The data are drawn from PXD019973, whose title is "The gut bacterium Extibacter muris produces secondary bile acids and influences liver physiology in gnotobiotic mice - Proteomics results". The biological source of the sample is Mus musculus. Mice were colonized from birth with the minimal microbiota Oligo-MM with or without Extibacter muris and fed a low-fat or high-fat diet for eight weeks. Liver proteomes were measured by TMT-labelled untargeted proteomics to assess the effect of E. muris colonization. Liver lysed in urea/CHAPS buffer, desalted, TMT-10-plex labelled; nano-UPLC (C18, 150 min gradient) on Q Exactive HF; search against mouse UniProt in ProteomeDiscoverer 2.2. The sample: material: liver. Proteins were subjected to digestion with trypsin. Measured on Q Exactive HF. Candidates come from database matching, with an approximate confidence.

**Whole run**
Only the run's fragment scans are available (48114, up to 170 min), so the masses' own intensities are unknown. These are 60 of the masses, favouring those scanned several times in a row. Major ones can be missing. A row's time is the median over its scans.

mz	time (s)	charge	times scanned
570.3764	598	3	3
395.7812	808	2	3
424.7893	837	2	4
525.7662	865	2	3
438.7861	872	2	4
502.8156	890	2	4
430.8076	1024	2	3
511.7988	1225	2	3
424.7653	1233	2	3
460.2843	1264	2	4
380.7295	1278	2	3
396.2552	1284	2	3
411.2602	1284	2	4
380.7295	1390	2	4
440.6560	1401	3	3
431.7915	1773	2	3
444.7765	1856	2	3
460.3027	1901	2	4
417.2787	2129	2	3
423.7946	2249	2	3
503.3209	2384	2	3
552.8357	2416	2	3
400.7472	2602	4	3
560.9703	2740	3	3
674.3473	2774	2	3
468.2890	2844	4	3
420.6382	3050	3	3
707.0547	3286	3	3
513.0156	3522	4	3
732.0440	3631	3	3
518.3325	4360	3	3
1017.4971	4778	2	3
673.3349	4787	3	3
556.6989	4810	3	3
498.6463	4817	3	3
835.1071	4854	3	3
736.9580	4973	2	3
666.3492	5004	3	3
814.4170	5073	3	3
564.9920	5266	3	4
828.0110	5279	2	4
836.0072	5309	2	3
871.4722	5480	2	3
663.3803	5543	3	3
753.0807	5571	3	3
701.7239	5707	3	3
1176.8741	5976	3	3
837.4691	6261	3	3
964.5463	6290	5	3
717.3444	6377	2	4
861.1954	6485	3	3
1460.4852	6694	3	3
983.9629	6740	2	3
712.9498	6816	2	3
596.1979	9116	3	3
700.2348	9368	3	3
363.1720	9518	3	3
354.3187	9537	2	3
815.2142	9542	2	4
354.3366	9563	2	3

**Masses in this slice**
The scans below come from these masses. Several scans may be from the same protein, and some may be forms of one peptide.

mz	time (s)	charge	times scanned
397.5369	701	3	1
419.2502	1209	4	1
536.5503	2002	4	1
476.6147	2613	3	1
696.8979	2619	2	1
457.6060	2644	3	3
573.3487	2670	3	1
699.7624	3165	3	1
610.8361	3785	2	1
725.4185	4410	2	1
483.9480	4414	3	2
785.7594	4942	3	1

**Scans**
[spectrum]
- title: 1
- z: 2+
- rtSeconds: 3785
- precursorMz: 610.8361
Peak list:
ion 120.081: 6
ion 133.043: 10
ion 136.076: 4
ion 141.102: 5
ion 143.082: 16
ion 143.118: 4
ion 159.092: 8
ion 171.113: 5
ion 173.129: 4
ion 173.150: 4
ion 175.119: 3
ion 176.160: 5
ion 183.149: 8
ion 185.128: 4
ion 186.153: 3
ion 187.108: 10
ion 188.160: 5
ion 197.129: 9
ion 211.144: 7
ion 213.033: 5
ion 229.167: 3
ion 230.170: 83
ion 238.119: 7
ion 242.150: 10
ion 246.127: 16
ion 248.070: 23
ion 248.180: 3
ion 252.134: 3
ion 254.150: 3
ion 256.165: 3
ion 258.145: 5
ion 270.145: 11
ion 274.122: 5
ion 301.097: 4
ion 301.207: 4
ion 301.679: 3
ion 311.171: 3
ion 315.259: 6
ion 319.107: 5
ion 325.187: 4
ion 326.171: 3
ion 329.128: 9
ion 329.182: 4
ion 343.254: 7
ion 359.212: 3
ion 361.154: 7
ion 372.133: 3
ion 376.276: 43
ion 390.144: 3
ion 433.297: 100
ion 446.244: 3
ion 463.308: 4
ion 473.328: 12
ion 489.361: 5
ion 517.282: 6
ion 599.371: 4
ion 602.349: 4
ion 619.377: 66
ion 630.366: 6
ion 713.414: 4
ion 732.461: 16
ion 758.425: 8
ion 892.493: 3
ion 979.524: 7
Peak assignments:
m/z 376.276: y1
m/z 433.297: y2
m/z 619.377: y3
m/z 732.461: y4
m/z 892.493: y5
m/z 979.524: y6
m/z 143.082: b2
m/z 242.150: b3
m/z 329.182: b4
m/z 602.349: y3-NH3
m/z 311.171: b4-H2O
m/z 143.118: internal-AV-CO
m/z 171.113: internal-AV
m/z 187.108: internal-VS
m/z 246.127: internal-C(+57.02)L-CO
m/z 248.070: internal-SC(+57.02)
m/z 258.145: internal-AVS
m/z 274.122: internal-C(+57.02)L
m/z 361.154: internal-SC(+57.02)L
m/z 133.043: imm C(cam)
m/z 159.092: imm W
m/z 230.170: whole tag
Interpretation: AAVSC(+57.02)LWGK(+229.16) (99%)

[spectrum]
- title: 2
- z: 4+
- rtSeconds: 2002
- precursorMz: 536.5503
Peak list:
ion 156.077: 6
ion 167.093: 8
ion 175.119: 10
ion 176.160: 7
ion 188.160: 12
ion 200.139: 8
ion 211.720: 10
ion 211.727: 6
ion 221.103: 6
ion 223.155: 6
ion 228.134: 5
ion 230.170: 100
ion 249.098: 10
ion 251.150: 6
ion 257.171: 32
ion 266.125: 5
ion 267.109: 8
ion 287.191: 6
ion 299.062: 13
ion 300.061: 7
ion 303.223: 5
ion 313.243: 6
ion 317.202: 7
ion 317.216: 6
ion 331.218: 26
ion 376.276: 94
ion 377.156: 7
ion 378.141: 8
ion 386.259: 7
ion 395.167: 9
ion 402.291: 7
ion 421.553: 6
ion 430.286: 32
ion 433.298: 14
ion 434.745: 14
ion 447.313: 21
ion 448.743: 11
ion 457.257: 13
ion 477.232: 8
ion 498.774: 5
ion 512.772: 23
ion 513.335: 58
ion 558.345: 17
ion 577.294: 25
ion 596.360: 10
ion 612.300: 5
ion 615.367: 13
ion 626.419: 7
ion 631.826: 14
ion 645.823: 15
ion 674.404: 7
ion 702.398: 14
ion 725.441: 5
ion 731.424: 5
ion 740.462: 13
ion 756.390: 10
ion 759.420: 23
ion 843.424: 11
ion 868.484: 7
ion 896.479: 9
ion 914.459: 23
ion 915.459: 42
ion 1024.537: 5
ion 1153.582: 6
Peak assignments:
m/z 376.276: y1
m/z 513.335: y2
m/z 257.171: y2^2
m/z 626.419: y3
m/z 740.462: y4
m/z 331.218: b1
m/z 430.286: b2
m/z 558.345: b3
m/z 615.367: b4
m/z 702.398: b5
m/z 759.420: b6
m/z 896.479: b7
m/z 448.743: b7^2
m/z 1024.537: b8
m/z 512.772: b8^2
m/z 1153.582: b9
m/z 577.294: b9^2
m/z 645.823: b10^2
m/z 303.223: a1
m/z 402.291: a2
m/z 674.404: a5
m/z 731.424: a6
m/z 868.484: a7
m/z 200.139: internal-VQ-CO
m/z 223.155: internal-HI-CO
m/z 228.134: internal-VQ
m/z 249.098: internal-EH-H2O
m/z 251.150: internal-HI
m/z 266.125: internal-HQ
m/z 267.109: internal-EH
m/z 377.156: internal-HQE-H2O
m/z 395.167: internal-HQE
m/z 230.170: whole tag
Interpretation: (+229.16)-TVQGSGHQEHINIHK(+229.16) (99%)

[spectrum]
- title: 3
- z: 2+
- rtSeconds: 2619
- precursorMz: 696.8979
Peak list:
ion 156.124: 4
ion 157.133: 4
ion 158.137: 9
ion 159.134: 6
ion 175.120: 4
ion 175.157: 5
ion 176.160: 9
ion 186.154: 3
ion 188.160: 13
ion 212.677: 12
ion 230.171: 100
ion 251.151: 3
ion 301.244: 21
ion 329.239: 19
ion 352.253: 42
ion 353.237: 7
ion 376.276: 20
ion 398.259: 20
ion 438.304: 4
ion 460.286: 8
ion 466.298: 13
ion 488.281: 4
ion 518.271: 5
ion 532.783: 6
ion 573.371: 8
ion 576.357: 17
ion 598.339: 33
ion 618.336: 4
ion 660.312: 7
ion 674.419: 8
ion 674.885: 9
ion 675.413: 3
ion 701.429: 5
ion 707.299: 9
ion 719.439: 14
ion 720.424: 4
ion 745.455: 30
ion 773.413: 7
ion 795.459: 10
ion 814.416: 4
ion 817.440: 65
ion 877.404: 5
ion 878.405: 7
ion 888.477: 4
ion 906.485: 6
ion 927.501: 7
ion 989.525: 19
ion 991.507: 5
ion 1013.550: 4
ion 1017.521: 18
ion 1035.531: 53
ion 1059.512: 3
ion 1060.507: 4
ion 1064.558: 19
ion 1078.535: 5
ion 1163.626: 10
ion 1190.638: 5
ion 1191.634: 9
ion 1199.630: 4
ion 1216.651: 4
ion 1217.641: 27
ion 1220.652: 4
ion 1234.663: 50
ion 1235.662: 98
Peak assignments:
m/z 376.276: y1
m/z 576.357: y3
m/z 814.416: y5
m/z 927.501: y6
m/z 1064.558: y7
m/z 532.783: y7^2
m/z 329.239: b1
m/z 466.298: b2
m/z 817.440: b5
m/z 888.477: b6
m/z 1017.521: b7
m/z 301.244: a1
m/z 438.304: a2
m/z 989.525: a7
m/z 230.171: whole tag
Interpretation: (+229.16)-VHLTDAEK(+229.16) with a sodium ion in place of a proton (+21.982 Da); the site is not settled (90%)

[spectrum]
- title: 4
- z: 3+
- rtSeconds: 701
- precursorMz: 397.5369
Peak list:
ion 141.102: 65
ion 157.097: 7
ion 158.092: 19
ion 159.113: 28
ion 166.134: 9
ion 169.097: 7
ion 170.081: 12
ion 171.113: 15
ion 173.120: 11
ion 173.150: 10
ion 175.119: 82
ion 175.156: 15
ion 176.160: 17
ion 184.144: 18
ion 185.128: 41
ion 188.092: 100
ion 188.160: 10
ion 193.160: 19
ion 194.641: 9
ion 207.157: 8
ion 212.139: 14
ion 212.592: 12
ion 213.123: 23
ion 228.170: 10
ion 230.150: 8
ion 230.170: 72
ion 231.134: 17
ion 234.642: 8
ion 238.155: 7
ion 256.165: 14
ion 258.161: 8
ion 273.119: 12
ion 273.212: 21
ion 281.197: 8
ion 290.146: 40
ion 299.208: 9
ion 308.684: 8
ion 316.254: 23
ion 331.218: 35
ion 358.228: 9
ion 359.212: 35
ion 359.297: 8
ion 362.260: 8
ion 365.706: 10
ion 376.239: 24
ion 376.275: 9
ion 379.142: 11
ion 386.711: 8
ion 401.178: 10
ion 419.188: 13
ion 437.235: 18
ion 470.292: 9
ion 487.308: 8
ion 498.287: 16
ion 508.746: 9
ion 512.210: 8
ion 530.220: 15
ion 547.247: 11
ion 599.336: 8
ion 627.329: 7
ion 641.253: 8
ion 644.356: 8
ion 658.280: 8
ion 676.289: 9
Peak assignments:
m/z 175.119: y1
m/z 290.146: y2
m/z 419.188: y3
m/z 547.247: y4
m/z 676.289: y5
m/z 359.212: b1
m/z 258.161: b2^2
m/z 644.356: b3
m/z 386.711: b4^2
m/z 508.746: b6^2
m/z 158.092: y1-NH3
m/z 273.119: y2-NH3
m/z 401.178: y3-H2O
m/z 530.220: y4-NH3
m/z 658.280: y5-H2O
m/z 498.287: b2-NH3
m/z 627.329: b3-NH3
m/z 331.218: a1
m/z 230.170: whole tag
Interpretation: (+229.16)-EREQEDR (99%)

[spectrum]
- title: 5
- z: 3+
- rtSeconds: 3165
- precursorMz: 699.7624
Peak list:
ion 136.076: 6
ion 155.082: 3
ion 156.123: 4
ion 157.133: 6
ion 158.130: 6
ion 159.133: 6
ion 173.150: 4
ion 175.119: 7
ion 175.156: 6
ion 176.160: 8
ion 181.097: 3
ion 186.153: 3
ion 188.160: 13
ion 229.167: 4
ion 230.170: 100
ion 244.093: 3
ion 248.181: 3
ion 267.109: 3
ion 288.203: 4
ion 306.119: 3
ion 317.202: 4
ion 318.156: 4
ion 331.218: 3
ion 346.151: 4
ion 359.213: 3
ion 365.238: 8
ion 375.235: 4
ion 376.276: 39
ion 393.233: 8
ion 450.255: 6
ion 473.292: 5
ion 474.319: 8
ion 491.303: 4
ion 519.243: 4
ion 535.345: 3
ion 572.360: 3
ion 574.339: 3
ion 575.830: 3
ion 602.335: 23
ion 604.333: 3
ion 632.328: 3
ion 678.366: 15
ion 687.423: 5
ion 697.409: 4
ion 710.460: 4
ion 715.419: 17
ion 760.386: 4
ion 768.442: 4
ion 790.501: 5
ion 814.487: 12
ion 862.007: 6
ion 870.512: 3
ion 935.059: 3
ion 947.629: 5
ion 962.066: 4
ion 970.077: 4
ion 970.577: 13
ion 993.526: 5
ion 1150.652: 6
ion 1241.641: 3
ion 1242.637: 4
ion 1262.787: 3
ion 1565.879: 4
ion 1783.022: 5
Peak assignments:
m/z 376.276: y1
m/z 491.303: y2
m/z 947.629: y4
m/z 474.319: y4^2
m/z 710.460: y6^2
m/z 393.233: b1
m/z 450.255: b2
m/z 678.366: b4
m/z 1150.652: b6
m/z 575.830: b6^2
m/z 473.292: y2-H2O
m/z 572.360: y3-H2O
m/z 365.238: a1
m/z 535.345: a3
m/z 136.076: imm Y
m/z 230.170: whole tag
Interpretation: (+229.16)-YGIDK(+229.16)DK(+229.16)VDK(+229.16) (99%)
Probably mixed in: (+229.16)-EC(+57.02)IAGYTK(+229.16)/2 at m/z 700.39, with b2 519.243, b3 632.328, y4 697.409, b5 760.386, y5 768.442

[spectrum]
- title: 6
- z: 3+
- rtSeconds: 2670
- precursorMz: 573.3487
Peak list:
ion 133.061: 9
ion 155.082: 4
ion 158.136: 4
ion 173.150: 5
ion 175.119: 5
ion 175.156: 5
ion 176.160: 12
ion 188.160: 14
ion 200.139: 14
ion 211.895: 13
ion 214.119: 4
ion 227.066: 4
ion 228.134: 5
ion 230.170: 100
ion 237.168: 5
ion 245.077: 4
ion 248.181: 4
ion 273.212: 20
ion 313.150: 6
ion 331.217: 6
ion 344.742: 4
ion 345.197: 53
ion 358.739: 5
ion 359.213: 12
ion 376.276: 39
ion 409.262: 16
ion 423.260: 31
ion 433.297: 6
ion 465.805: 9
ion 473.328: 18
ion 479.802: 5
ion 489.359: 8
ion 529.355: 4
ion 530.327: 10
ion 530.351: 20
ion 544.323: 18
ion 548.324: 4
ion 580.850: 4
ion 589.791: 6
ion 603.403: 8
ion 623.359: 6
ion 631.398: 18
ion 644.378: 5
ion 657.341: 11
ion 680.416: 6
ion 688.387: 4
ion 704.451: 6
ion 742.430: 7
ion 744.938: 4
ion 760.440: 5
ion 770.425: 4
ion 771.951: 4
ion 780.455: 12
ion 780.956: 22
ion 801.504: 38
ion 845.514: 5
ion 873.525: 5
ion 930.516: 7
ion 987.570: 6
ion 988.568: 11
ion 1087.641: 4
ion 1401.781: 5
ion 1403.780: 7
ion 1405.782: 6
Peak assignments:
m/z 376.276: y1
m/z 473.328: y2
m/z 237.168: y2^2
m/z 530.351: y3
m/z 631.398: y4
m/z 760.440: y5
m/z 873.525: y6
m/z 680.416: y8^2
m/z 359.213: b1
m/z 358.739: b2^2
m/z 845.514: b3
m/z 423.260: b3^2
m/z 479.802: b4^2
m/z 1087.641: b5
m/z 544.323: b5^2
m/z 623.359: b7^2
m/z 742.430: y5-H2O
m/z 331.217: a1
m/z 230.170: whole tag
Interpretation: (+229.16)-EK(+229.16)ELETGPK(+229.16) (99%)

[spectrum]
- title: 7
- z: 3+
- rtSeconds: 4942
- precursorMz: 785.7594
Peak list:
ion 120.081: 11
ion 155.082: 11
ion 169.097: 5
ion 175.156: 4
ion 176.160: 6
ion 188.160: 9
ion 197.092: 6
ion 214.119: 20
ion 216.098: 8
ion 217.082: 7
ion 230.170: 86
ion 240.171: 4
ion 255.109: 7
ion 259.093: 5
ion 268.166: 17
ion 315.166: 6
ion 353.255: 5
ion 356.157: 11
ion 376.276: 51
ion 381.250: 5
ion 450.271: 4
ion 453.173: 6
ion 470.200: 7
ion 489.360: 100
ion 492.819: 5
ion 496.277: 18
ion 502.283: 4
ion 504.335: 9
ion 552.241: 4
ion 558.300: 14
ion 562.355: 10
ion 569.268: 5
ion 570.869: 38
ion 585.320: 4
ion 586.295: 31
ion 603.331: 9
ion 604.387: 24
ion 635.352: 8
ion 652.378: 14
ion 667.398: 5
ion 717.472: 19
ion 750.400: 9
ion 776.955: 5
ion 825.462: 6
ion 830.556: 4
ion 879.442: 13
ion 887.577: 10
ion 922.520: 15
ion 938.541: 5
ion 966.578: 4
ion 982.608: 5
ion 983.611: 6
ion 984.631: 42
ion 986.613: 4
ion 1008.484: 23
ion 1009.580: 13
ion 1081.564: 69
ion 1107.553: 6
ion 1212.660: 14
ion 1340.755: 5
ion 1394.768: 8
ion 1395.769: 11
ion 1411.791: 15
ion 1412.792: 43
Peak assignments:
m/z 376.276: y1
m/z 504.335: y2
m/z 667.398: y3
m/z 825.462: y5
m/z 922.520: y6
m/z 502.283: b3
m/z 603.331: b4
m/z 750.400: b5
m/z 879.442: b6
m/z 1008.484: b7
m/z 1107.553: b8
m/z 585.320: b4-H2O
m/z 120.081: imm F
m/z 230.170: whole tag
Interpretation: (+229.16)-NASTFEEVVQVPSAYQK(+229.16) (99%)

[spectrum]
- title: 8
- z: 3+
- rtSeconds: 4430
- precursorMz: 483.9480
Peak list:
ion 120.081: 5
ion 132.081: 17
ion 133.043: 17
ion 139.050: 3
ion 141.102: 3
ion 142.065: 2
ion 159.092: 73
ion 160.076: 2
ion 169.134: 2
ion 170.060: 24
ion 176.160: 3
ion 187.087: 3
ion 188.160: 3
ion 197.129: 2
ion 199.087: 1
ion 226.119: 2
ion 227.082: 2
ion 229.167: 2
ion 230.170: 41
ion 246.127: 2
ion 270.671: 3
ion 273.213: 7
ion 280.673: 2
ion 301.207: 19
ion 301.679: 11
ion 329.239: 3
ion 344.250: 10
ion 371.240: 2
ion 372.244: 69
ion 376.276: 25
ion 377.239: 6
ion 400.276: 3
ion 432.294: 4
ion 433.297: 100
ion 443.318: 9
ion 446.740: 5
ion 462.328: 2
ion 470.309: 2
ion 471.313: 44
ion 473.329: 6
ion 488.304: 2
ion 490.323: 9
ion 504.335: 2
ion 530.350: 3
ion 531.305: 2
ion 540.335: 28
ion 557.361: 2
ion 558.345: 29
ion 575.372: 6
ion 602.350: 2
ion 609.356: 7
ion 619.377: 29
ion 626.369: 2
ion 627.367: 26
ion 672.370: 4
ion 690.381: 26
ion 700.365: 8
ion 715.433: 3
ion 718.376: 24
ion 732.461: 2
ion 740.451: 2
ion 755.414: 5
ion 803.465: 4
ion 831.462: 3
Relative to scan 1, this peptide measures about 229.16 Da heavier. Recurring here: scan 1's y1, y2, y3 and y4. Shifted by that mass: that scan's b2 to 372.244, b3 to 471.313, b4 to 558.345.
Peak assignments:
m/z 376.276: y1
m/z 433.297: y2
m/z 619.377: y3
m/z 732.461: y4
m/z 301.207: b1
m/z 372.244: b2
m/z 471.313: b3
m/z 558.345: b4
m/z 718.376: b5
m/z 831.462: b6
m/z 602.350: y3-NH3
m/z 301.679: y3-NH3^2
m/z 715.433: y4-NH3
m/z 540.335: b4-H2O
m/z 700.365: b5-H2O
m/z 273.213: a1
m/z 344.250: a2
m/z 443.318: a3
m/z 530.350: a4
m/z 690.381: a5
m/z 803.465: a6
m/z 133.043: imm C(cam)
m/z 159.092: imm W
m/z 230.170: whole tag
Interpretation: (+229.16)-AAVSC(+57.02)LWGK(+229.16) (99%)

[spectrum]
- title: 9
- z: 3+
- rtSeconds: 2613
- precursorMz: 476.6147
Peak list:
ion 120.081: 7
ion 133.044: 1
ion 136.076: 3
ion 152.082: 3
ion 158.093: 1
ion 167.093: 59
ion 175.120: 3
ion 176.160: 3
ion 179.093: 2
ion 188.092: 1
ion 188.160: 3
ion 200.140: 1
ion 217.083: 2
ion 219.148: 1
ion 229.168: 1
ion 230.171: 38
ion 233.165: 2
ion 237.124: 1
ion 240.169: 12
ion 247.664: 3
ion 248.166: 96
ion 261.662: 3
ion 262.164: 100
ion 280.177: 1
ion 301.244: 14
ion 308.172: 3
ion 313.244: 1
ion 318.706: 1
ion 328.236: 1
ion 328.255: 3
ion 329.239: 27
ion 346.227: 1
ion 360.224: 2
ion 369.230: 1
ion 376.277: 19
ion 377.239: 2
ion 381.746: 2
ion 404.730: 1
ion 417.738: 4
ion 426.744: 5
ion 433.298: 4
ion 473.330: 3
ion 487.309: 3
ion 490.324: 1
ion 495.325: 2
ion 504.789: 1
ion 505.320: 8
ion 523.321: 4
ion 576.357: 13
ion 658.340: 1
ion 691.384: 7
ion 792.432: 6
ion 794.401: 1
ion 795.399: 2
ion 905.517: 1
Relative to scan 3, this peptide measures about 35.04 Da heavier. The peaks in common include that scan's b1, y1 and y3.
Peak assignments:
m/z 376.277: y1
m/z 505.320: y2
m/z 576.357: y3
m/z 691.384: y4
m/z 792.432: y5
m/z 905.517: y6
m/z 329.239: b1
m/z 523.321: b2
m/z 262.164: b2^2
m/z 318.706: b3^2
m/z 369.230: b4^2
m/z 426.744: b5^2
m/z 487.309: y2-H2O
m/z 360.224: b4-H2O^2
m/z 417.738: b5-H2O^2
m/z 301.244: a1
m/z 495.325: a2
m/z 217.083: internal-TD
m/z 280.177: internal-H(+57.02)L-CO
m/z 308.172: internal-H(+57.02)L
m/z 230.171: whole tag
Interpretation: (+229.16)-VH(+57.02)LTDAEK(+229.16) (90%)

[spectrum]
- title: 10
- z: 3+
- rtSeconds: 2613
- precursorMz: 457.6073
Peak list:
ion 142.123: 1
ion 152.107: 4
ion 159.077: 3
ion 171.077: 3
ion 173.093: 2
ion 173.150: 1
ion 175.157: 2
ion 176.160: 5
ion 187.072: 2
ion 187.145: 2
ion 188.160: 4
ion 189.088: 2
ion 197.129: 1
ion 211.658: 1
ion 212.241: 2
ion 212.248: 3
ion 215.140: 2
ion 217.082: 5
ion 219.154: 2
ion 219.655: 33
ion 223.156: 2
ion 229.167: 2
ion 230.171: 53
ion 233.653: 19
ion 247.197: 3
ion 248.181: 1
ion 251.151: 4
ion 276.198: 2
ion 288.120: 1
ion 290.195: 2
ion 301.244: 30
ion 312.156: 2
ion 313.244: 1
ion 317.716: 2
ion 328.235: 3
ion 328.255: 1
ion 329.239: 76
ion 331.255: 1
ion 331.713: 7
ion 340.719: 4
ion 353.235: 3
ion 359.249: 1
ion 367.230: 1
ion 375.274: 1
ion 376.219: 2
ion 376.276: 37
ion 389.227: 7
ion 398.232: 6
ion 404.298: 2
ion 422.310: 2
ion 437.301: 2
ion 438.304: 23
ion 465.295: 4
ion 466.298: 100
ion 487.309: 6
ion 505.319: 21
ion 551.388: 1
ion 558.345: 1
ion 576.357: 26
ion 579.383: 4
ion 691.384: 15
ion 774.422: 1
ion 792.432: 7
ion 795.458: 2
Compared with scan 9, this peptide measures about 57.02 Da lighter. Recurring here: that scan's b1, y1, y2, y3, y4 and y5. Shifted by that mass, divided by the ion's charge: scan 9's b2 to 466.298, b2^2 to 233.653, b3^2 to 290.195, b4^2 to 340.719, b5^2 to 398.232.
Peak assignments:
m/z 376.276: y1
m/z 505.319: y2
m/z 576.357: y3
m/z 691.384: y4
m/z 792.432: y5
m/z 329.239: b1
m/z 466.298: b2
m/z 233.653: b2^2
m/z 579.383: b3
m/z 290.195: b3^2
m/z 340.719: b4^2
m/z 795.458: b5
m/z 398.232: b5^2
m/z 359.249: y1-NH3
m/z 487.309: y2-H2O
m/z 558.345: y3-H2O
m/z 774.422: y5-H2O
m/z 331.713: b4-H2O^2
m/z 389.227: b5-H2O^2
m/z 301.244: a1
m/z 438.304: a2
m/z 551.388: a3
m/z 159.077: internal-DA-CO
m/z 187.072: internal-DA
m/z 187.145: internal-LT-CO
m/z 189.088: internal-TD-CO
m/z 197.129: internal-LT-H2O
m/z 215.140: internal-LT
m/z 217.082: internal-TD
m/z 223.156: internal-HL-CO
m/z 251.151: internal-HL
m/z 288.120: internal-TDA
m/z 230.171: whole tag
Interpretation: (+229.16)-VHLTDAEK(+229.16) (99%)

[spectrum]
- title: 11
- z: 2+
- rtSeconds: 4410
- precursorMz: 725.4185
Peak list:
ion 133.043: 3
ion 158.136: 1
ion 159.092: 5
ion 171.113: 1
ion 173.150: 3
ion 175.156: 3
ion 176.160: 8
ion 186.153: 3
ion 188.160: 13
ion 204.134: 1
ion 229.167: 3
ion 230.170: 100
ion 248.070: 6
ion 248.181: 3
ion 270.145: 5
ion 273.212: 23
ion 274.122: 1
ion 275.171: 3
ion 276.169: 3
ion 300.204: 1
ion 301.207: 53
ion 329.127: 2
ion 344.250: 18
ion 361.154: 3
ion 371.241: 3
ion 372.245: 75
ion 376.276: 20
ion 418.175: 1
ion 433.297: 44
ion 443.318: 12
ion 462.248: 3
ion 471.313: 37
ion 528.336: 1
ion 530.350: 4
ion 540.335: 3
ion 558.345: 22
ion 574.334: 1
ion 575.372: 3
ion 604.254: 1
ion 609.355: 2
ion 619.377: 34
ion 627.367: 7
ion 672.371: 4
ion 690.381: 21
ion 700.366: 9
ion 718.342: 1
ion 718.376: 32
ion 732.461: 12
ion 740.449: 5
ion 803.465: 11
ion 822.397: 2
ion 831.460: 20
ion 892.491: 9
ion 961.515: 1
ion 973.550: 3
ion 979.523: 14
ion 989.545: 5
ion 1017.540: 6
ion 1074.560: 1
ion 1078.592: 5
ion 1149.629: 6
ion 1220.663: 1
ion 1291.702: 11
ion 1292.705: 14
The same neutral mass as scan 8, at another charge and at about the same time. Recurring here: scan 8's b3, b4, b5, b6, y1, y2, y3 and y4.
Peak assignments:
m/z 376.276: y1
m/z 433.297: y2
m/z 619.377: y3
m/z 732.461: y4
m/z 892.491: y5
m/z 979.523: y6
m/z 1078.592: y7
m/z 1149.629: y8
m/z 301.207: b1
m/z 372.245: b2
m/z 471.313: b3
m/z 558.345: b4
m/z 718.376: b5
m/z 831.460: b6
m/z 1017.540: b7
m/z 1074.560: b8
m/z 961.515: y6-H2O
m/z 540.335: b4-H2O
m/z 700.366: b5-H2O
m/z 273.212: a1
m/z 344.250: a2
m/z 443.318: a3
m/z 530.350: a4
m/z 690.381: a5
m/z 803.465: a6
m/z 989.545: a7
m/z 171.113: internal-AV
m/z 248.070: internal-SC(+57.02)
m/z 274.122: internal-C(+57.02)L
m/z 361.154: internal-SC(+57.02)L
m/z 418.175: internal-AVSC(+57.02)
m/z 133.043: imm C(cam)
m/z 159.092: imm W
m/z 230.170: whole tag
Interpretation: (+229.16)-AAVSC(+57.02)LWGK(+229.16) (99%)

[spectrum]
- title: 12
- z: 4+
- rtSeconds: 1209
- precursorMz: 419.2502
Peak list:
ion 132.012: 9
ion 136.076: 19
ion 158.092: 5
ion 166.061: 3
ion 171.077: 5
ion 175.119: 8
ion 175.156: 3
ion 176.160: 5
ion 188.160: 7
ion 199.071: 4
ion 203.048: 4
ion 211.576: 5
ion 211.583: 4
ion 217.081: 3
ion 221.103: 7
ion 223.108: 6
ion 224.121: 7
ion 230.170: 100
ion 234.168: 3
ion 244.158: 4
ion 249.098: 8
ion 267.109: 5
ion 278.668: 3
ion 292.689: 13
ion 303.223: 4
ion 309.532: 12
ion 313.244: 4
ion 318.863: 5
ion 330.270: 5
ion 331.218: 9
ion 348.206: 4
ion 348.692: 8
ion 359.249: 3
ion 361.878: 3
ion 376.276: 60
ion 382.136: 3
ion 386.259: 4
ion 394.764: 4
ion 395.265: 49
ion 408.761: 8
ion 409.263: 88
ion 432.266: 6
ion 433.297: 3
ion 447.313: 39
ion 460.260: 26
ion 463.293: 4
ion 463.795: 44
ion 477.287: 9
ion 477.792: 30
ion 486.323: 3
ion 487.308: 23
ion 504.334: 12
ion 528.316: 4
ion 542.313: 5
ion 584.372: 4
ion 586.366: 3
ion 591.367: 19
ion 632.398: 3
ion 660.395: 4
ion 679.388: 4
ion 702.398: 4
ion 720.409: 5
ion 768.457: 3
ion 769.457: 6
Peak assignments:
m/z 376.276: y1
m/z 504.334: y2
m/z 591.367: y3
m/z 720.409: y4
m/z 331.218: b1
m/z 460.260: b2
m/z 409.263: b3^2
m/z 477.792: b4^2
m/z 318.863: b4^3
m/z 542.313: b5^2
m/z 361.878: b5^3
m/z 359.249: y1-NH3
m/z 486.323: y2-H2O
m/z 487.308: y2-NH3
m/z 244.158: y2-NH3^2
m/z 702.398: y4-H2O
m/z 303.223: a1
m/z 432.266: a2
m/z 230.170: whole tag
Interpretation: (+229.16)-TEK(+229.16)HESQK(+229.16) (99%)

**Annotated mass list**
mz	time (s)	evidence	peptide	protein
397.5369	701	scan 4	(+229.16)-EREQEDR	Cttn
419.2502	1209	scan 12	(+229.16)-TEK(+229.16)HESQK(+229.16)	Cttn
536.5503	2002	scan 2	(+229.16)-TVQGSGHQEHINIHK(+229.16)	Cttn
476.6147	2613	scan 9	(+229.16)-VH(+57.02)LTDAEK(+229.16)	Hbb-b1 (or a close relative)
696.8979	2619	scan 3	(+229.16)-VHLTDAEK(+229.16) with a sodium ion in place of a proton (+21.982 Da); the site is not settled	Hbb-b1 (or a close relative)
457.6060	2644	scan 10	(+229.16)-VHLTDAEK(+229.16)	Hbb-b1 (or a close relative)
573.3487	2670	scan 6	(+229.16)-EK(+229.16)ELETGPK(+229.16)	Cttn
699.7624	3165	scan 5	(+229.16)-YGIDK(+229.16)DK(+229.16)VDK(+229.16)	Cttn
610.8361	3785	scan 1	AAVSC(+57.02)LWGK(+229.16)	Hbb-b1 (or a close relative)
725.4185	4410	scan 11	(+229.16)-AAVSC(+57.02)LWGK(+229.16)	Hbb-b1 (or a close relative)
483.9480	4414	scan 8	(+229.16)-AAVSC(+57.02)LWGK(+229.16)	Hbb-b1 (or a close relative)
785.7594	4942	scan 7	(+229.16)-NASTFEEVVQVPSAYQK(+229.16)	Cttn

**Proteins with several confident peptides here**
- Scans 1, 3, 8, 9, 10 and 11: 2 peptides of Hemoglobin subunit beta-1 (Hbb-b1, P02088). These scans cover residues 2-18 of its 147 residues. 1 of the peptides could also come from a close relative.
- Scans 2, 4, 5, 6, 7 and 12: 6 peptides of Src substrate cortactin (Cttn, Q60598). These scans cover residues 43-57, 71-79, 182-189, 199-208, 320-336 and 360-366 of its 546 residues.